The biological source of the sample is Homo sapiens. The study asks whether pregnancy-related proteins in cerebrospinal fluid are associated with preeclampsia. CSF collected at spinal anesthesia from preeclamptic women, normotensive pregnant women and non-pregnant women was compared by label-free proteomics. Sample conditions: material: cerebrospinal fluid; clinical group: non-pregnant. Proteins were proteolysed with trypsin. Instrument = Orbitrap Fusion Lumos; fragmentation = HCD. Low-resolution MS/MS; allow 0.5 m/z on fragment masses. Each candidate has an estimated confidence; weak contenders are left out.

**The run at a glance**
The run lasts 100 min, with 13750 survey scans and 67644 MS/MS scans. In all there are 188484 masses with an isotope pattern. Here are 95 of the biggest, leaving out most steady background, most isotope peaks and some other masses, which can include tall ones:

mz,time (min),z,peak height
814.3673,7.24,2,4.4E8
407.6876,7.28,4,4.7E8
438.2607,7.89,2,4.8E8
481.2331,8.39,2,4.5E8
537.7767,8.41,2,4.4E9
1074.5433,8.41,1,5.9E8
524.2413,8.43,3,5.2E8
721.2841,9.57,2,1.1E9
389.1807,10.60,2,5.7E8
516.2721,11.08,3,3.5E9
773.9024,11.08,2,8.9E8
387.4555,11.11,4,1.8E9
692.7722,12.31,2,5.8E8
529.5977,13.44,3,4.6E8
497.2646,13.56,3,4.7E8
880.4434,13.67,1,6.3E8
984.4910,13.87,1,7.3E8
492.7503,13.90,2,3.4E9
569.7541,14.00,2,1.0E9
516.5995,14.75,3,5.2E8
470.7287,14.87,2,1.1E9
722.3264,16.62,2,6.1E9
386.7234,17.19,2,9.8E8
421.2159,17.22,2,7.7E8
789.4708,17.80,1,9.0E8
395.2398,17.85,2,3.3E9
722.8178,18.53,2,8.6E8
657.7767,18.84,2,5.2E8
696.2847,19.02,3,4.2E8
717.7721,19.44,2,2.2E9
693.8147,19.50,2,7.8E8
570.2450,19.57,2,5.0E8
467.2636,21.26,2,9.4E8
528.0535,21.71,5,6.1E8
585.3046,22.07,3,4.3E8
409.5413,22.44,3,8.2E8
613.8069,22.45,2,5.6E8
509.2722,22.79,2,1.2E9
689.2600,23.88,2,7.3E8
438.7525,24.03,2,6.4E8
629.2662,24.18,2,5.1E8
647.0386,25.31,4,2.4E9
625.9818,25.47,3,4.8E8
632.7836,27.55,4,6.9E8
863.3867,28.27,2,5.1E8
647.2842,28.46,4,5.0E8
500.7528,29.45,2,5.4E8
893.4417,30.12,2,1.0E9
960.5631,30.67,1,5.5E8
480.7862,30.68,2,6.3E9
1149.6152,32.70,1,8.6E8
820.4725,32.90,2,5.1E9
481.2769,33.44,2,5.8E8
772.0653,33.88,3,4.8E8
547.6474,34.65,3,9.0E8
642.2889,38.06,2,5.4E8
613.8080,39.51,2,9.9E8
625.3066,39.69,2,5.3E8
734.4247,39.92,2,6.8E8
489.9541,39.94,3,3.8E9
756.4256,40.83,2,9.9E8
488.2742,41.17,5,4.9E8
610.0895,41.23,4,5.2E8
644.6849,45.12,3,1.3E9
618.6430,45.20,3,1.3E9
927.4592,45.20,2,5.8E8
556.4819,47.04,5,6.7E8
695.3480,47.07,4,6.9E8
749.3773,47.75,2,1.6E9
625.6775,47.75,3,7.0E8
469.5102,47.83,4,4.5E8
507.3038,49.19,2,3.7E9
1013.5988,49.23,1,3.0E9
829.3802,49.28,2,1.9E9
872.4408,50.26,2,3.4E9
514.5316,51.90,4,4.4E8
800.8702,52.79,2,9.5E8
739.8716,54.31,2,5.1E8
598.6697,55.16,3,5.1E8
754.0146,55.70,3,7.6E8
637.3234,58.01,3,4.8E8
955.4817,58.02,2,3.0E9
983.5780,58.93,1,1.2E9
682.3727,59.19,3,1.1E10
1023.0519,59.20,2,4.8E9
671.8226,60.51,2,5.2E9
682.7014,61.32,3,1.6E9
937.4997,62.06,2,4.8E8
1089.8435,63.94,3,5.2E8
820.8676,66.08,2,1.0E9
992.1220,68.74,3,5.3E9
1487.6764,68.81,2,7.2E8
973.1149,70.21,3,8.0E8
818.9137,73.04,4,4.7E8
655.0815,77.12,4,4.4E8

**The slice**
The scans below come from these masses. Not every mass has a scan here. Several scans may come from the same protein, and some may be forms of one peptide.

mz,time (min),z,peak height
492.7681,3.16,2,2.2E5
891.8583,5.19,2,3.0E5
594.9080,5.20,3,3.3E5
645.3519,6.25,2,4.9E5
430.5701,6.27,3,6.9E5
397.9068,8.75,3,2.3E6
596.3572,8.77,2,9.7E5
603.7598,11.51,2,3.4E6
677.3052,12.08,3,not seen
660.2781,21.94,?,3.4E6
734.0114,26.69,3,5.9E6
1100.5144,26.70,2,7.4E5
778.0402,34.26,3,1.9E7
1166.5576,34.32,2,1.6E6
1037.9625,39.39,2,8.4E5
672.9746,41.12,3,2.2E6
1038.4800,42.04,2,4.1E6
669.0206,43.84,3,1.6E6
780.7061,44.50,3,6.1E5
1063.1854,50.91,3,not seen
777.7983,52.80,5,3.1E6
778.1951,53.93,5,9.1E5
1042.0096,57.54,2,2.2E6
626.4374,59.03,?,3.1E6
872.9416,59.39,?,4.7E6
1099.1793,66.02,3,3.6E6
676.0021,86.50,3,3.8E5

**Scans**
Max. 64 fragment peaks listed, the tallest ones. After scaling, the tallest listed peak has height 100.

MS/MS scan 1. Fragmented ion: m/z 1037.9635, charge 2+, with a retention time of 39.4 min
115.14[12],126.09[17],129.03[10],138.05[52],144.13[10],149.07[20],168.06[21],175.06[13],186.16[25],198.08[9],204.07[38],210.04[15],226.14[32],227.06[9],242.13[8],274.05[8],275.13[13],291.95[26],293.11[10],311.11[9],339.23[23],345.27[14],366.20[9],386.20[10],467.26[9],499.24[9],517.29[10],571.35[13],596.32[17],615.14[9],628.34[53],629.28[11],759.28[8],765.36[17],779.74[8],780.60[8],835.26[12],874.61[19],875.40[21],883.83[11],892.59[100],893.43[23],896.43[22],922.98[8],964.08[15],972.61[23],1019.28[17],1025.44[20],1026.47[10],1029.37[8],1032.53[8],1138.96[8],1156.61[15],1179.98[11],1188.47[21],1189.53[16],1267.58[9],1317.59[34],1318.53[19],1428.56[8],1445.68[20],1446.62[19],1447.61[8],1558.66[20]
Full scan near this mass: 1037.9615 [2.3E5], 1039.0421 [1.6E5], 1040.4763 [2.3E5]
Fragment ions: 175.06 (y1) | 345.27 (y3) | 571.35 (y5) | 628.34 (y6) | 765.36 (y7) | 896.43 (y8) | 1025.44 (y9) | 1188.47 (y10) | 1317.59 (y11) | 1445.68 (y12) | 1558.66 (y13) | 779.74 (y13^2) | 892.59 (y15^2) | 972.61 (y16^2) | 291.95 (b2) | 517.29 (b4) | 1428.56 (y12-NH3) | 274.05 (b2-H2O) | 499.24 (b4-H2O) | 629.28 (y6 isotope) | 1026.47 (y9 isotope) | 1189.53 (y10 isotope) | 1318.53 (y11 isotope) | 1446.62 (y12 isotope)
Rank 1: MC[Carbamidomethyl]PQLQQ[Deamidated]YEMHGPEGLR [low]; or MC[Carbamidomethyl]PQLQ[Deamidated]QYEMHGPEGLR [very low]

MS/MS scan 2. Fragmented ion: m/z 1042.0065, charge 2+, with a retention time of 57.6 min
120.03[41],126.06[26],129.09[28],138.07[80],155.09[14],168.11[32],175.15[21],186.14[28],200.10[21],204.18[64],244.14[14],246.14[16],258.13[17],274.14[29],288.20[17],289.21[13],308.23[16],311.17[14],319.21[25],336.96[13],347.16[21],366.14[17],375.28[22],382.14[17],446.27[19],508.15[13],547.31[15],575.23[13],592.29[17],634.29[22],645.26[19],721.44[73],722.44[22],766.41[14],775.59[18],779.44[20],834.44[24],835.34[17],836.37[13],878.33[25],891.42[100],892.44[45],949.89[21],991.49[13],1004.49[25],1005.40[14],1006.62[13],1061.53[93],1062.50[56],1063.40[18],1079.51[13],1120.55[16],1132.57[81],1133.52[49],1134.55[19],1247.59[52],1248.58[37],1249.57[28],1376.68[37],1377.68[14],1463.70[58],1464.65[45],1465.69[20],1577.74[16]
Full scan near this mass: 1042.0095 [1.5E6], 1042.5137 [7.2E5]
Fragment ions: 175.15 (y1) | 288.20 (y2) | 375.28 (y3) | 446.27 (y4) | 547.31 (y5) | 634.29 (y6) | 721.44 (y7) | 834.44 (y8) | 891.42 (y9) | 1004.49 (y10) | 1061.53 (y11) | 1132.57 (y12) | 1247.59 (y13) | 1376.68 (y14) | 1463.70 (y15) | 129.09 (b2) | 200.10 (b3) | 347.16 (b4) | 836.37 (b8) | 1079.51 (b11) | 319.21 (a4) | 592.29 (a6) | 120.03 (immonium F) | 722.44 (y7 isotope) | 892.44 (y9 isotope) | 1005.40 (y10 isotope) | 1062.50 (y11 isotope) | 1133.52 (y12 isotope) | 1248.58 (y13 isotope) | 1377.68 (y14 isotope) | 1464.65 (y15 isotope)
Rank 1: AGAFC[Carbamidomethyl]LSEDAGLGISSTASLR [very high]

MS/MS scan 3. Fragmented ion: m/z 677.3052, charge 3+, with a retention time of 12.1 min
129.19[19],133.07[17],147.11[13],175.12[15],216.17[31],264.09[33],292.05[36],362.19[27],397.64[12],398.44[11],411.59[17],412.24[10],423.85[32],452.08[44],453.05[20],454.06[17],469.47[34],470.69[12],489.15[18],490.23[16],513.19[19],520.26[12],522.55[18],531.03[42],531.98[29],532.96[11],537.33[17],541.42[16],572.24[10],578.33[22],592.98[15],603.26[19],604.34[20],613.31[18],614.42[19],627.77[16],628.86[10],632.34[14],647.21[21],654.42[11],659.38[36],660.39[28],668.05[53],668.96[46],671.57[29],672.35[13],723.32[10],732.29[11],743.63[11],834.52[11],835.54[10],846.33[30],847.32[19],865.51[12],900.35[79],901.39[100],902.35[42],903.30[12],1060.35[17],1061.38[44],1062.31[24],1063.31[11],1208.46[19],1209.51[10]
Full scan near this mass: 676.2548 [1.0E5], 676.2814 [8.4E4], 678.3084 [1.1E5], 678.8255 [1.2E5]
Fragment ions: 147.11 (y1) | 846.33 (y7) | 423.85 (y7^2) | 1208.46 (y11) | 654.42 (y12^2) | 537.33 (b4) | 723.32 (b5) | 362.19 (b5^2) | 469.47 (b7^2) | 513.19 (b8^2) | 541.42 (b9^2) | 592.98 (b10^2) | 129.19 (y1-H2O) | 603.26 (y5-NH3) | 732.29 (y6-NH3) | 520.26 (b4-NH3) | 671.57 (parent-H2O^3) | 847.32 (y7 isotope) | 1209.51 (y11 isotope)
Rank 1: HRQDWVDSGCPEESKEK [very high]

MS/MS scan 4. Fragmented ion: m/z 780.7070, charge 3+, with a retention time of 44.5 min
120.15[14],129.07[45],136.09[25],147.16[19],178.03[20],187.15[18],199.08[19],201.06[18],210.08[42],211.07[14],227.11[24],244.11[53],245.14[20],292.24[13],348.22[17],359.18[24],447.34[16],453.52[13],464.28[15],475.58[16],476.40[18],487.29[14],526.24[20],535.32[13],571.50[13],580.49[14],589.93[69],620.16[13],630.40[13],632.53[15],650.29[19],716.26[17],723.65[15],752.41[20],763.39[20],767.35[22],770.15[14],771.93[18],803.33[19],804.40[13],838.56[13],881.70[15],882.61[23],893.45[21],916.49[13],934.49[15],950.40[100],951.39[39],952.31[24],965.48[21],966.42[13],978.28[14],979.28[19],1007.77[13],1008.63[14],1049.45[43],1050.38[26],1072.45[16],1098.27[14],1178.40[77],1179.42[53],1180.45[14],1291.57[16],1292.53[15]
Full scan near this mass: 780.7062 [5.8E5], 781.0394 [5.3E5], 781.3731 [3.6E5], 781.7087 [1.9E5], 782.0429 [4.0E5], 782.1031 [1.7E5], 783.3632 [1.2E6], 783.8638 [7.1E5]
Fragment ions: 147.16 (y1) | 359.18 (y3) | 487.29 (y4) | 650.29 (y5) | 893.45 (y8) | 447.34 (y8^2) | 950.40 (y9) | 1049.45 (y10) | 934.49 (b10) | 1178.40 (b12) | 589.93 (b12^2) | 1291.57 (b13) | 129.07 (y1-H2O) | 630.40 (y12-H2O^2) | 803.33 (b9-H2O) | 201.06 (a4) | 244.11 (y4^2 or y2-H2O) | 120.15 (immonium F) | 136.09 (immonium Y) | 951.39 (y9 isotope) | 1050.38 (y10 isotope) | 1179.42 (b12 isotope) | 1292.53 (b13 isotope)
Rank 1: GGGGFSDKDLEDIVGGGEYKPDK [very high]

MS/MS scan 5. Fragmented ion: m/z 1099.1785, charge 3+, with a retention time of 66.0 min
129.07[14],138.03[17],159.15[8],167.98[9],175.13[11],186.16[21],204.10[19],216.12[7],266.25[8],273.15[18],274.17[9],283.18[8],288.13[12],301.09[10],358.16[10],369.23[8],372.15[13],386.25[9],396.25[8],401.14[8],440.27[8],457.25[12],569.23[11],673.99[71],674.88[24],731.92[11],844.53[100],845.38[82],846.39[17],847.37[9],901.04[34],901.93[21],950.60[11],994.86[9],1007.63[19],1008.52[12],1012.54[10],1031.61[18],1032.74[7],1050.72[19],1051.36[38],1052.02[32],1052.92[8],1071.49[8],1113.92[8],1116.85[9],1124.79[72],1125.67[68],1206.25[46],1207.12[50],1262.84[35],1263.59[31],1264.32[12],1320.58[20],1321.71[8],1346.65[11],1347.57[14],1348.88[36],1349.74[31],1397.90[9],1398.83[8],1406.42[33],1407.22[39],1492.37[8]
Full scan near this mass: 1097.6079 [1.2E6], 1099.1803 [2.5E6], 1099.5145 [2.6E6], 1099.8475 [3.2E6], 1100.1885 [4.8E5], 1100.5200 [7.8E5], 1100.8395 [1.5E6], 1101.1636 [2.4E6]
Fragment ions: 175.13 (y1) | 569.23 (y4) | 1346.65 (y10) | 673.99 (y10^2) | 901.04 (y14^2) | 950.60 (y15^2) | 1007.63 (y16^2) | 1051.36 (y17^2) | 1124.79 (y18^2) | 1206.25 (y19^2) | 1262.84 (y20^2) | 1320.58 (y21^2) | 1348.88 (y22^2) | 1406.42 (y23^2) | 994.86 (y25^3) | 372.15 (b4) | 1071.49 (y8-H2O) | 159.15 (a2) | 457.25 (a5) | 844.53 (y13^2 or b16-H2O^2)
Rank 1: VSQGLN[Deamidated]GDLYFSNVLPEDTREDYIC[Carbamidomethyl]YAR [low]; or VSQGLNGDLYFSN[Deamidated]VLPEDTREDYIC[Carbamidomethyl]YAR [low]

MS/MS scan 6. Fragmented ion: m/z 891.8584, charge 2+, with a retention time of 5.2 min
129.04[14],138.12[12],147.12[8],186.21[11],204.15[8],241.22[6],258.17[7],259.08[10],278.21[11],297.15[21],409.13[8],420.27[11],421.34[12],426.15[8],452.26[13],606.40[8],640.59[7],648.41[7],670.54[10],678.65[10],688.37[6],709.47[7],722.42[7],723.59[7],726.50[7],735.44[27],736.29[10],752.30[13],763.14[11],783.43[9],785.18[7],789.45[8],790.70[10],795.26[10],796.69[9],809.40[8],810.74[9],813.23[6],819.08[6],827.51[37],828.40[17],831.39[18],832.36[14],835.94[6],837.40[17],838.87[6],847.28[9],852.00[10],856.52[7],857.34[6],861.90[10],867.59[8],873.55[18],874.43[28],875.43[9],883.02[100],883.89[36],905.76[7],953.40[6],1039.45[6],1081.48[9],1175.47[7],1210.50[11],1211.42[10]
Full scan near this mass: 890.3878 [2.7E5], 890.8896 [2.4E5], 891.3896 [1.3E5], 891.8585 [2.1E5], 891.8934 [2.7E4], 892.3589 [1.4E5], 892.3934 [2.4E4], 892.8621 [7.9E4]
Fragment ions: 147.12 (y1) | 278.21 (y2) | 452.26 (y4) | 837.40 (y7) | 1081.48 (y9) | 1210.50 (y10) | 670.54 (y11^2) | 827.51 (y14^2) | 831.39 (b7) | 129.04 (y1-H2O) | 297.15 (b3-H2O) | 426.15 (b4-H2O) | 813.23 (b7-H2O) | 883.02 (parent-H2O^2) | 1211.42 (y10 isotope)
Rank 1: EGQEEEEDNRDSSMK [very high]

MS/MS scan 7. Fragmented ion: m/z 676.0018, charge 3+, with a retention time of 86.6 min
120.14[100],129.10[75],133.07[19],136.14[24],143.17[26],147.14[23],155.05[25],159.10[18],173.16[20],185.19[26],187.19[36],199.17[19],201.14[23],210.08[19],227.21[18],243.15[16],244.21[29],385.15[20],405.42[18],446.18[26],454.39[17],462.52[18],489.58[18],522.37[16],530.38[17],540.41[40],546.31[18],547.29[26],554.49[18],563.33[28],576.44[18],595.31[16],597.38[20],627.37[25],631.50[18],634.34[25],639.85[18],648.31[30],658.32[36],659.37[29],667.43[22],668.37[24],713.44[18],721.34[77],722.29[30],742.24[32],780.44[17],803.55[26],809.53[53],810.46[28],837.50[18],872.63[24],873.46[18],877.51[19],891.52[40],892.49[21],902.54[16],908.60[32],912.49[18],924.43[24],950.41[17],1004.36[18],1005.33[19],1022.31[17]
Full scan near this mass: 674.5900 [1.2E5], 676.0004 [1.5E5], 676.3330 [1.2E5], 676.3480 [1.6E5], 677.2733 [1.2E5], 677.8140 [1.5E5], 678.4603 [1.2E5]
Relative to scan 2, the neutral mass is about 57.01 Da lighter. Shared peaks include that scan's b2, y4, y5, y6, y7 and y9. Moved by the same mass: that scan's b11 to 1022.31.
Fragment ions: 446.18 (y4) | 547.29 (y5) | 634.34 (y6) | 721.34 (y7) | 891.52 (y9) | 129.10 (b2) | 563.33 (b6) | 1022.31 (b11) | 1004.36 (b11-H2O) | 120.14 (immonium F) | 722.29 (y7 isotope) | 892.49 (y9 isotope)
Rank 1: AGAFCLSEDAGLGISSTASLR [high]

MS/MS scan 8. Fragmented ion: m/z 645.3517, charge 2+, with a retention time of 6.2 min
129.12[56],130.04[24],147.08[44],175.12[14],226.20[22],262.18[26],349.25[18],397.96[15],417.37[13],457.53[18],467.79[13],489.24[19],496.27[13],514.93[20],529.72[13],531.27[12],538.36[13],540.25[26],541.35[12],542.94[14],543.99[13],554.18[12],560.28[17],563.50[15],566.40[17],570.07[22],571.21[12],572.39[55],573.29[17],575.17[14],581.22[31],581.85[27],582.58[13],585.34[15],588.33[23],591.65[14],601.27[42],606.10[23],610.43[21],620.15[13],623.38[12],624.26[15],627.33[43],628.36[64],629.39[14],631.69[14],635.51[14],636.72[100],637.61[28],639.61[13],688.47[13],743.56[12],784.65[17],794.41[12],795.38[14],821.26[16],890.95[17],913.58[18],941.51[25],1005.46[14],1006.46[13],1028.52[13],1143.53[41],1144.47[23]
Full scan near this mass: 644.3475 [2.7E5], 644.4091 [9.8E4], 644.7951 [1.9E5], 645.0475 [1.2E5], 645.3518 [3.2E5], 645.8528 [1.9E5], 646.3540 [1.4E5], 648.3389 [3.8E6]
Fragment ions: 147.08 (y1) | 262.18 (y2) | 349.25 (y3) | 496.27 (y4) | 610.43 (y6) | 795.38 (y9) | 1005.46 (y11) | 566.40 (b5) | 623.38 (b6) | 794.41 (b9) | 941.51 (b10) | 1028.52 (b11) | 1143.53 (b12) | 572.39 (b12^2) | 538.36 (a5) | 129.12 (a1 or y1-H2O) | 636.72 (parent-H2O^2) | 1144.47 (b12 isotope)
Rank 1: RKPIAGGGGFSDK [very high]

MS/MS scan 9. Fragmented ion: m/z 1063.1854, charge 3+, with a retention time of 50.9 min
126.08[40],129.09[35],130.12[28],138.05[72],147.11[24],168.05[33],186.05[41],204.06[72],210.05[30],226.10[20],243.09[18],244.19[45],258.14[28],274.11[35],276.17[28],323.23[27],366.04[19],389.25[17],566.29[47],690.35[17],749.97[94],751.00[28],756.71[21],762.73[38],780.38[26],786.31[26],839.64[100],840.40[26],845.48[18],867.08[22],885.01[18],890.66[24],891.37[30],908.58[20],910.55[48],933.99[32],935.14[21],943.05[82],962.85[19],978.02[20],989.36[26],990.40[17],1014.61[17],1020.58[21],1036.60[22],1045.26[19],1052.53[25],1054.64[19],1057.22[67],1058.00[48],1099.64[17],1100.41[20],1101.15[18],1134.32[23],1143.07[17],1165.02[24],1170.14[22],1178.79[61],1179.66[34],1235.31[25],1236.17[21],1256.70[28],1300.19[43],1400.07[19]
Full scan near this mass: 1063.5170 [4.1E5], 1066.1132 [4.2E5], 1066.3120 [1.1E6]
Fragment ions: 147.11 (y1) | 276.17 (y2) | 389.25 (y3) | 989.36 (y9) | 891.37 (y24^3) | 258.14 (b2) | 366.04 (b7^2) | 749.97 (b13^2) | 1099.64 (b19^2) | 1143.07 (b20^2) | 762.73 (b20^3) | 1178.79 (b21^2) | 786.31 (b21^3) | 1235.31 (b22^2) | 867.08 (b23^3) | 890.66 (b24^3) | 1400.07 (b25^2) | 129.09 (y1-H2O) | 1057.22 (parent-H2O^3) | 990.40 (y9 isotope)
Rank 1: KEEEGSANRRPEDQELESLSAIEAELEK isolated at M+1 [high]

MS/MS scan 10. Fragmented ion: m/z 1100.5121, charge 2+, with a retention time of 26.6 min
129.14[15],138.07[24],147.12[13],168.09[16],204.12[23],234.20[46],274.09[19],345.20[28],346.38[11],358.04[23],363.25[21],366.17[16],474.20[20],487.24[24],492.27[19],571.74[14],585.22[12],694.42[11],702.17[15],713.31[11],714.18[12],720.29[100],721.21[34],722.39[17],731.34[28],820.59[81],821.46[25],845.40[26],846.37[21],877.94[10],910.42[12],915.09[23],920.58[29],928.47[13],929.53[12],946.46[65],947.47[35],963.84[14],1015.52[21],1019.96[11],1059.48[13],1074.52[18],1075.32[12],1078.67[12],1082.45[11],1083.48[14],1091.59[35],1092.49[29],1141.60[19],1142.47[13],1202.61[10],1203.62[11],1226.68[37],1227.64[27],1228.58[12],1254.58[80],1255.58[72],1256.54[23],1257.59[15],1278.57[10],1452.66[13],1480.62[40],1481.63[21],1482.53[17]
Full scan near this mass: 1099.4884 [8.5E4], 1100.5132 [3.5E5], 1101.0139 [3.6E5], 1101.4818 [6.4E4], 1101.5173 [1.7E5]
Fragment ions: 147.12 (y1) | 234.20 (y2) | 363.25 (y3) | 492.27 (y4) | 720.29 (y6) | 946.46 (y8) | 1059.48 (y9) | 820.59 (y15^2) | 877.94 (y16^2) | 274.09 (b3) | 345.20 (b4) | 845.40 (b9) | 1141.60 (b12) | 1254.58 (b13) | 1480.62 (b15) | 129.14 (y1-H2O) | 1226.68 (a13) | 928.47 (y8-H2O or y17^2) | 1091.59 (parent-H2O^2) | 721.21 (y6 isotope) | 947.47 (y8 isotope) | 1142.47 (b12 isotope) | 1255.58 (b13 isotope) | 1481.63 (b15 isotope)
Rank 1: SGEATDGARPQALPEPMQ[Deamidated]ESK [very high]

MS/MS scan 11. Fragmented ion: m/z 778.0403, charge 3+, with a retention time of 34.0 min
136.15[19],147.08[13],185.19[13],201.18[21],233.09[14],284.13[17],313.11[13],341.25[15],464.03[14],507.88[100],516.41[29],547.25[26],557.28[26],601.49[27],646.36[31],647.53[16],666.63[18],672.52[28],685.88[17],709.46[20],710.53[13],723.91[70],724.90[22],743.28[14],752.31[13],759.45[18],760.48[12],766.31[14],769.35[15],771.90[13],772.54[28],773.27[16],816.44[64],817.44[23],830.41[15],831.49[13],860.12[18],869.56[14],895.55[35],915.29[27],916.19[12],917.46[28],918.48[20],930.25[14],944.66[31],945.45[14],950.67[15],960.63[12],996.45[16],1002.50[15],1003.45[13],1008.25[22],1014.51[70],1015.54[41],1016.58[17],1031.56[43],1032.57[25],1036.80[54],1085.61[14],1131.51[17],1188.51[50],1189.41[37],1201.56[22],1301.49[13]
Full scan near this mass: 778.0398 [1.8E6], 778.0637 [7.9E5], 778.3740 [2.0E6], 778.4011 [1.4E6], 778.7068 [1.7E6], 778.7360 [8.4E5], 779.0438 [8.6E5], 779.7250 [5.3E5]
Fragment ions: 147.08 (y1) | 547.25 (y4) | 646.36 (y5) | 759.45 (y6) | 816.44 (y7) | 944.66 (y8) | 1031.56 (y9) | 516.41 (y9^2) | 1201.56 (y11) | 601.49 (y11^2) | 709.46 (y13^2) | 860.12 (y16^2) | 895.55 (y17^2) | 1008.25 (y19^2) | 672.52 (y19^3) | 1036.80 (y20^2) | 723.91 (y21^3) | 743.28 (b7) | 915.29 (b9) | 1002.50 (b10) | 1131.51 (b11) | 1188.51 (b12) | 1301.49 (b13) | 1014.51 (y9-NH3) | 557.28 (b11-H2O^2) | 233.09 (a2) | 136.15 (immonium Y) | 647.53 (y5 isotope) | 817.44 (y7 isotope) | 916.19 (b9 isotope) | 1015.54 (y9-NH3 isotope) | 1032.57 (y9 isotope) | 1189.41 (b12 isotope)
Rank 1: YPGPQAEGDSEGLSQGLVDREK [very high]

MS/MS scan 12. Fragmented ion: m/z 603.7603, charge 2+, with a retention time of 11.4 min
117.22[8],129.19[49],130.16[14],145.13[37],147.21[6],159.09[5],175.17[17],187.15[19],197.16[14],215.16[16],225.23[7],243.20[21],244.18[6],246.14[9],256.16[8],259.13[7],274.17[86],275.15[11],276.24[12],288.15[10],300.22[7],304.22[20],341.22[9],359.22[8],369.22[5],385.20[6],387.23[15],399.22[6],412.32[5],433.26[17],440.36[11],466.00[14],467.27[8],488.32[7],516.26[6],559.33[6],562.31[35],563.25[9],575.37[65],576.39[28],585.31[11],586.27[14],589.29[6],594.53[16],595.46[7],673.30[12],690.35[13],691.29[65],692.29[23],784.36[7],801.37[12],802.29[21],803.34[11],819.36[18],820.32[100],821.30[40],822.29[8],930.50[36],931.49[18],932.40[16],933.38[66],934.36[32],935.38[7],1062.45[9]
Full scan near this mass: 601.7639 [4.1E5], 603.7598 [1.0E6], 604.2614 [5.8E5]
Fragment ions: 175.17 (y1) | 304.22 (y2) | 433.26 (y3) | 562.31 (y4) | 691.29 (y5) | 820.32 (y6) | 933.38 (y7) | 467.27 (y7^2) | 1062.45 (y8) | 145.13 (b2) | 274.17 (b3) | 387.23 (b4) | 516.26 (b5) | 673.30 (y5-H2O) | 256.16 (b3-H2O) | 369.22 (b4-H2O) | 117.22 (a2) | 246.14 (a3) | 359.22 (a4) | 488.32 (a5) | 563.25 (y4 isotope) | 692.29 (y5 isotope) | 821.30 (y6 isotope) | 934.36 (y7 isotope)
Rank 1: SGELEQ[Deamidated]EEER [very high]

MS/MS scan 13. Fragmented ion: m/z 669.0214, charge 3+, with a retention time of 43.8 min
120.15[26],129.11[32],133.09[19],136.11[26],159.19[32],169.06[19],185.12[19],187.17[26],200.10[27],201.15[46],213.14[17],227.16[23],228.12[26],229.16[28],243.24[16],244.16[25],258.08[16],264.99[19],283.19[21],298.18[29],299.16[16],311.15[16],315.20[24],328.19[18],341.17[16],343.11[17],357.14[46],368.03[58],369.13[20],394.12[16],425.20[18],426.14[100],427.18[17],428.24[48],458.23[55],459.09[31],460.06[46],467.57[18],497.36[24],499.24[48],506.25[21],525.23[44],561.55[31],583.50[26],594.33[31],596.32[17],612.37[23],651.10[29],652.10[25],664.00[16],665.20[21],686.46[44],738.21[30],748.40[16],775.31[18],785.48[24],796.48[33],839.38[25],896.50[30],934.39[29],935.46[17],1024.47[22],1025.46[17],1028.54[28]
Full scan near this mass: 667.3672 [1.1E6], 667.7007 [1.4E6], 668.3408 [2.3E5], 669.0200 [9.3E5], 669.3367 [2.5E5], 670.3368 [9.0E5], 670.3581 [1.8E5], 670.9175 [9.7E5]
Fragment ions: nothing assigned
Rank 1: unknown

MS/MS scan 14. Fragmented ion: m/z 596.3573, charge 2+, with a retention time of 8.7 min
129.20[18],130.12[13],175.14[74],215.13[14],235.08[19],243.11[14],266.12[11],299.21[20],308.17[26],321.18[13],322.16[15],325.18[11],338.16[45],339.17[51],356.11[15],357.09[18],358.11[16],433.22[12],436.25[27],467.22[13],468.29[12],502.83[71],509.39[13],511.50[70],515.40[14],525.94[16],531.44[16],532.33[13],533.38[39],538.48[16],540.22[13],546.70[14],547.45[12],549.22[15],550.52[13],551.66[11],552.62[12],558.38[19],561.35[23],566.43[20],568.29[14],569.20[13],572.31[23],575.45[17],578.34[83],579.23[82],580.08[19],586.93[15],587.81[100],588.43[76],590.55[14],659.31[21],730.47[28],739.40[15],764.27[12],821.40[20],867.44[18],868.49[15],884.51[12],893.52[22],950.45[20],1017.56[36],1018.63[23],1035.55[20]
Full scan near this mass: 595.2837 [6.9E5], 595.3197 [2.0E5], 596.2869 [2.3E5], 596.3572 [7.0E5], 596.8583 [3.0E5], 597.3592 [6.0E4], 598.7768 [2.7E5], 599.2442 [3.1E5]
Fragment ions: 175.14 (y1) | 515.40 (y4) | 322.16 (y5^2) | 884.51 (y7) | 511.50 (y8^2) | 308.17 (b3) | 436.25 (b4) | 549.22 (b5) | 339.17 (b6^2) | 1017.56 (b9) | 659.31 (b6-H2O) | 730.47 (b7-H2O) | 1018.63 (b9 isotope)
Rank 1: VAHQLQALRR [very high]

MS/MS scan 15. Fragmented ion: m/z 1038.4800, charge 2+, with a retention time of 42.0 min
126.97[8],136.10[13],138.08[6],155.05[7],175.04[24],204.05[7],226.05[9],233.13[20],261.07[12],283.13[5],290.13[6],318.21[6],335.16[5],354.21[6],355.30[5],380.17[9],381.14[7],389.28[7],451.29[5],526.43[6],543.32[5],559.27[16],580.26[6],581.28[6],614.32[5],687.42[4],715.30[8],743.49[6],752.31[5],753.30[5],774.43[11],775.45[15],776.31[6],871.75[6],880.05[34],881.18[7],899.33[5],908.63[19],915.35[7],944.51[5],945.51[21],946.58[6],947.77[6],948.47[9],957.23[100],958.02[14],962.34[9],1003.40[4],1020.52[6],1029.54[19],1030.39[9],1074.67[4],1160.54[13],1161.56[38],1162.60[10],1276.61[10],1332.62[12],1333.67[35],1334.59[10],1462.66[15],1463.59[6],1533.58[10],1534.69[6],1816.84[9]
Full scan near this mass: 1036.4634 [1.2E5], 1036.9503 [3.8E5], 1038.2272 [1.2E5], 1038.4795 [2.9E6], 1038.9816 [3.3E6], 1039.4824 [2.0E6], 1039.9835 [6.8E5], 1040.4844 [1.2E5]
Relative to scan 11, this peptide measures about 256.15 Da lighter. Shared peaks include scan 11's b7 and b9. Moved by the same mass, divided by the ion's charge: that scan's y9 to 775.45 (y7 here), y11 to 945.51 (y9 here), y19^2 to 880.05 (y17^2 here), y20^2 to 908.63 (y18^2 here).
Fragment ions: 175.04 (y1) | 389.28 (y3) | 559.27 (y5) | 775.45 (y7) | 945.51 (y9) | 1074.67 (y10) | 1161.56 (y11) | 1276.61 (y12) | 1333.67 (y13) | 1462.66 (y14) | 1533.58 (y15) | 880.05 (y17^2) | 908.63 (y18^2) | 957.23 (y19^2) | 261.07 (b2) | 318.21 (b3) | 543.32 (b5) | 614.32 (b6) | 743.49 (b7) | 915.35 (b9) | 233.13 (a2) | 715.30 (a7) | 1160.54 (a12) | 1029.54 (parent-H2O^2) | 776.31 (y7 isotope) | 946.58 (y9 isotope) | 1162.60 (y11 isotope) | 1334.59 (y13 isotope) | 1463.59 (y14 isotope) | 1534.69 (y15 isotope)
Rank 1: YPGPQAEGDSEGLSQ[Deamidated]GLVDR [moderate]

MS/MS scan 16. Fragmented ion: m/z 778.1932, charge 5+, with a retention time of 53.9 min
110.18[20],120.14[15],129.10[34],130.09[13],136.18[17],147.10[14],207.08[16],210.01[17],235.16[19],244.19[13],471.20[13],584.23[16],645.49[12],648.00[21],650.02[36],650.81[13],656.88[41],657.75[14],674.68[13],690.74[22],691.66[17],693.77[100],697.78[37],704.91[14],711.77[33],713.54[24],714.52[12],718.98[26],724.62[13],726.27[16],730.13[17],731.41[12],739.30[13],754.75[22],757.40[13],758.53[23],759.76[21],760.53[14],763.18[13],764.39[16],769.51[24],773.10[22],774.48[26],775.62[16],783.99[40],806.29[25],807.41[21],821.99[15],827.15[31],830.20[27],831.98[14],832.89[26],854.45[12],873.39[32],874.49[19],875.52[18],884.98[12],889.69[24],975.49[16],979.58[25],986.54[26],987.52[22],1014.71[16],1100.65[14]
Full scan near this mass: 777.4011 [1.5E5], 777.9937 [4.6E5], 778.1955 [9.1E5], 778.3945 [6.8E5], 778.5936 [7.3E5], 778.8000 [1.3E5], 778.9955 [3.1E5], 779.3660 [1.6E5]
Fragment ions: 147.10 (y1) | 758.53 (y8) | 873.39 (y9) | 986.54 (y10) | 1014.71 (y19^2) | 827.15 (y23^3) | 235.16 (b2) | 471.20 (b4) | 584.23 (b5) | 713.54 (b6) | 648.00 (b11^2) | 832.89 (b14^2) | 806.29 (b21^3) | 129.10 (y1-H2O) | 207.08 (a2) | 774.48 (parent-H2O^5) | 110.18 (immonium H) | 120.14 (immonium F) | 136.18 (immonium Y) | 714.52 (b6 isotope) | 874.49 (y9 isotope)
Rank 1: SFVHLEPMSHELPC[Carbamidomethyl]GHTQTVQAHYILN[Deamidated]GGTLLGLK isolated at M+1 [moderate]

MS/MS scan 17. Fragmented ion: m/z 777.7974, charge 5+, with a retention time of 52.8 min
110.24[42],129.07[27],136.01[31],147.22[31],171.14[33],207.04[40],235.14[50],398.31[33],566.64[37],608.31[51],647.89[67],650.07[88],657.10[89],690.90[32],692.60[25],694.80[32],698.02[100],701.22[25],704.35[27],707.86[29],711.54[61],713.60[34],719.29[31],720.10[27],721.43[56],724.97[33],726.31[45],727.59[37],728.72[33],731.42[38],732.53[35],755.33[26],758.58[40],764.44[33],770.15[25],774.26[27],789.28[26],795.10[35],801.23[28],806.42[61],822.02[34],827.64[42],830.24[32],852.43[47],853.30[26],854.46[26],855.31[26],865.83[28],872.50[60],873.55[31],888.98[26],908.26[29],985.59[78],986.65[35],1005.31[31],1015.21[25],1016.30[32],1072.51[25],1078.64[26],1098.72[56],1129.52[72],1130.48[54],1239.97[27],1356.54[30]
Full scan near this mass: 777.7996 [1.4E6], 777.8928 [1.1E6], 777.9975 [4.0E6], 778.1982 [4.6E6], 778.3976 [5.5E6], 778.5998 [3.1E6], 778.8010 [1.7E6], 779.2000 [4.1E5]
Fragment ions: 147.22 (y1) | 758.58 (y8) | 872.50 (y9) | 985.59 (y10) | 1098.72 (y11) | 1239.97 (y23^2) | 235.14 (b2) | 647.89 (b11^2) | 704.35 (b12^2) | 806.42 (b21^3) | 129.07 (y1-H2O) | 854.46 (y9-H2O) | 774.26 (parent-H2O^5) | 110.24 (immonium H) | 136.01 (immonium Y) | 873.55 (y9 isotope) | 986.65 (y10 isotope)
Rank 1: SFVHLEPMSHELPC[Carbamidomethyl]GHTQTVQAHYILNGGTLLGLK [high]

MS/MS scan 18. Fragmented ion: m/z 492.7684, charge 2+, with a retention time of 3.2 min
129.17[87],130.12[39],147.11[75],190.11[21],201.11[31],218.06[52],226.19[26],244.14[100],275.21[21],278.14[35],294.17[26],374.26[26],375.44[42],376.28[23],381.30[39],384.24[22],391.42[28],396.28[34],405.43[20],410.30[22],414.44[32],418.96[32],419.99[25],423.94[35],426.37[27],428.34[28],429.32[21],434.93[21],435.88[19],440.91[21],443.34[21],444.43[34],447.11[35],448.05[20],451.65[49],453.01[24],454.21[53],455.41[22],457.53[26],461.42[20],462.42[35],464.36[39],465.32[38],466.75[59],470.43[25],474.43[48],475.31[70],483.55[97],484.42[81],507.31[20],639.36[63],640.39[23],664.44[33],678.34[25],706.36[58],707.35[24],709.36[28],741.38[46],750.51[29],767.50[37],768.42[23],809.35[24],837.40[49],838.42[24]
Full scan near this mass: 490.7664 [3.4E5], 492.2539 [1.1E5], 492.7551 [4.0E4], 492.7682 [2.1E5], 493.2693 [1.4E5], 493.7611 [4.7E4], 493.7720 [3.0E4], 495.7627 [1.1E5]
Fragment ions: 147.11 (y1) | 244.14 (y2) | 454.21 (y4) | 639.36 (y6) | 767.50 (y7) | 384.24 (y7^2) | 464.36 (y8^2) | 218.06 (b2) | 741.38 (b7) | 226.19 (y2-H2O) | 190.11 (a2) | 483.55 (parent-H2O^2) | 640.39 (y6 isotope) | 768.42 (y7 isotope)
Rank 1: GC[Carbamidomethyl]QGKPLPK [very high]

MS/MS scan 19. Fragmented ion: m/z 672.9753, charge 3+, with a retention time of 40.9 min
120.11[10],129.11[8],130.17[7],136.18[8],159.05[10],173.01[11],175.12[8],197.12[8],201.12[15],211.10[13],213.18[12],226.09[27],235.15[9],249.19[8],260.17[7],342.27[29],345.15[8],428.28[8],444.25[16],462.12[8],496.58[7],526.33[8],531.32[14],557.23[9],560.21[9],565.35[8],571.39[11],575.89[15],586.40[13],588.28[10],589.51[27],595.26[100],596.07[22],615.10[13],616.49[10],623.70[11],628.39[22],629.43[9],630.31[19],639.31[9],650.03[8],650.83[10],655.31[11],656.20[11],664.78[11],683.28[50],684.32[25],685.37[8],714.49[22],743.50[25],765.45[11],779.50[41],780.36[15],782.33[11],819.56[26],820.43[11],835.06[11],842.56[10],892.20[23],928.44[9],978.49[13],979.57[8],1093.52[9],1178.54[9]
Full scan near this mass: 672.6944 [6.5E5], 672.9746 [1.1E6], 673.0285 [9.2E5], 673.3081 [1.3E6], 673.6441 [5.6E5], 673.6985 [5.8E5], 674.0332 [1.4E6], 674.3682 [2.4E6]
Fragment ions: 175.12 (y1) | 345.15 (y3) | 571.39 (y5) | 628.39 (y6) | 765.45 (y7) | 779.50 (y13^2) | 892.20 (y15^2) | 235.15 (b2) | 496.58 (b8^2) | 650.03 (y11-H2O^2) | 683.28 (b6-H2O) | 595.26 (y10^2 or y15^3) | 136.18 (immonium Y) | 629.43 (y6 isotope)
Rank 1: MCPQLQQYEMHGPEGLR [very high]

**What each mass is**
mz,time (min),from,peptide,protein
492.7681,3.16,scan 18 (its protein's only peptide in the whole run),GC[Carbamidomethyl]QGKPLPK,KIT (rests on one peptide)
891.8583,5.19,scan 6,EGQEEEEDNRDSSMK,CHGA
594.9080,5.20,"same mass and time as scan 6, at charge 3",EGQEEEEDNRDSSMK,CHGA
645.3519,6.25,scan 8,RKPIAGGGGFSDK,CD99L2
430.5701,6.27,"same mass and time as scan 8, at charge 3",RKPIAGGGGFSDK,CD99L2
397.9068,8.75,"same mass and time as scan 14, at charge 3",VAHQLQALRR,CHGA
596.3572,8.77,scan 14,VAHQLQALRR,CHGA
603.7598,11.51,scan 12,SGELEQ[Deamidated]EEER,CHGA
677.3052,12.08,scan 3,HRQDWVDSGCPEESKEK,PLXDC2
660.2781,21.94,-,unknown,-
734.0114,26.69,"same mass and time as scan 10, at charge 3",SGEATDGARPQALPEPMQ[Deamidated]ESK,CHGA
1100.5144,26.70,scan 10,SGEATDGARPQALPEPMQ[Deamidated]ESK,CHGA
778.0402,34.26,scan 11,YPGPQAEGDSEGLSQGLVDREK,CHGA
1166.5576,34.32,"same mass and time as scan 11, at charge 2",YPGPQAEGDSEGLSQGLVDREK,CHGA
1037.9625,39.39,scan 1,MC[Carbamidomethyl]PQLQQ[Deamidated]YEMHGPEGLR (site uncertain),A2M
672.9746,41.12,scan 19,MCPQLQQYEMHGPEGLR,A2M
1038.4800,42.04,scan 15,YPGPQAEGDSEGLSQ[Deamidated]GLVDR (uncertain),"CHGA, if the peptide is right"
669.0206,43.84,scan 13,unknown,-
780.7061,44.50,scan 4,GGGGFSDKDLEDIVGGGEYKPDK,CD99L2
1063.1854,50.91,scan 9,KEEEGSANRRPEDQELESLSAIEAELEK isolated at M+1,CHGA
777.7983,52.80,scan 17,SFVHLEPMSHELPC[Carbamidomethyl]GHTQTVQAHYILNGGTLLGLK,A2M
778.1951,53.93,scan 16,SFVHLEPMSHELPC[Carbamidomethyl]GHTQTVQAHYILN[Deamidated]GGTLLGLK isolated at M+1 (uncertain),"A2M, if the peptide is right"
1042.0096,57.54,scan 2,AGAFC[Carbamidomethyl]LSEDAGLGISSTASLR,A2M (or a close relative)
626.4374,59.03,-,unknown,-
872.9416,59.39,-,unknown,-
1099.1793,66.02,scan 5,VSQGLN[Deamidated]GDLYFSNVLPEDTREDYIC[Carbamidomethyl]YAR (site uncertain),NRCAM
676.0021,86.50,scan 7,AGAFCLSEDAGLGISSTASLR,A2M (or a close relative)

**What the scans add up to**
- Scans 1, 2, 7, 17 and 19: 3 peptides of Alpha-2-macroglobulin (A2M, P01023). These scans cover residues 457-491, 688-704 and 767-787 of its 1474 residues. 1 of the peptides could also come from a close relative. Scan 16 may belong here too.
- Scans 4 and 8: 2 peptides of CD99 antigen-like protein 2 (CD99L2, Q8TCZ2). These scans cover residues 136-163 of its 262 residues.
- Scans 6, 9, 10, 11, 12 and 14: 6 peptides of Chromogranin-A (CHGA, P10645). These scans cover residues 142-162, 194-215, 322-331, 359-373 and 419-456 of its 457 residues. Scan 15 may belong here too.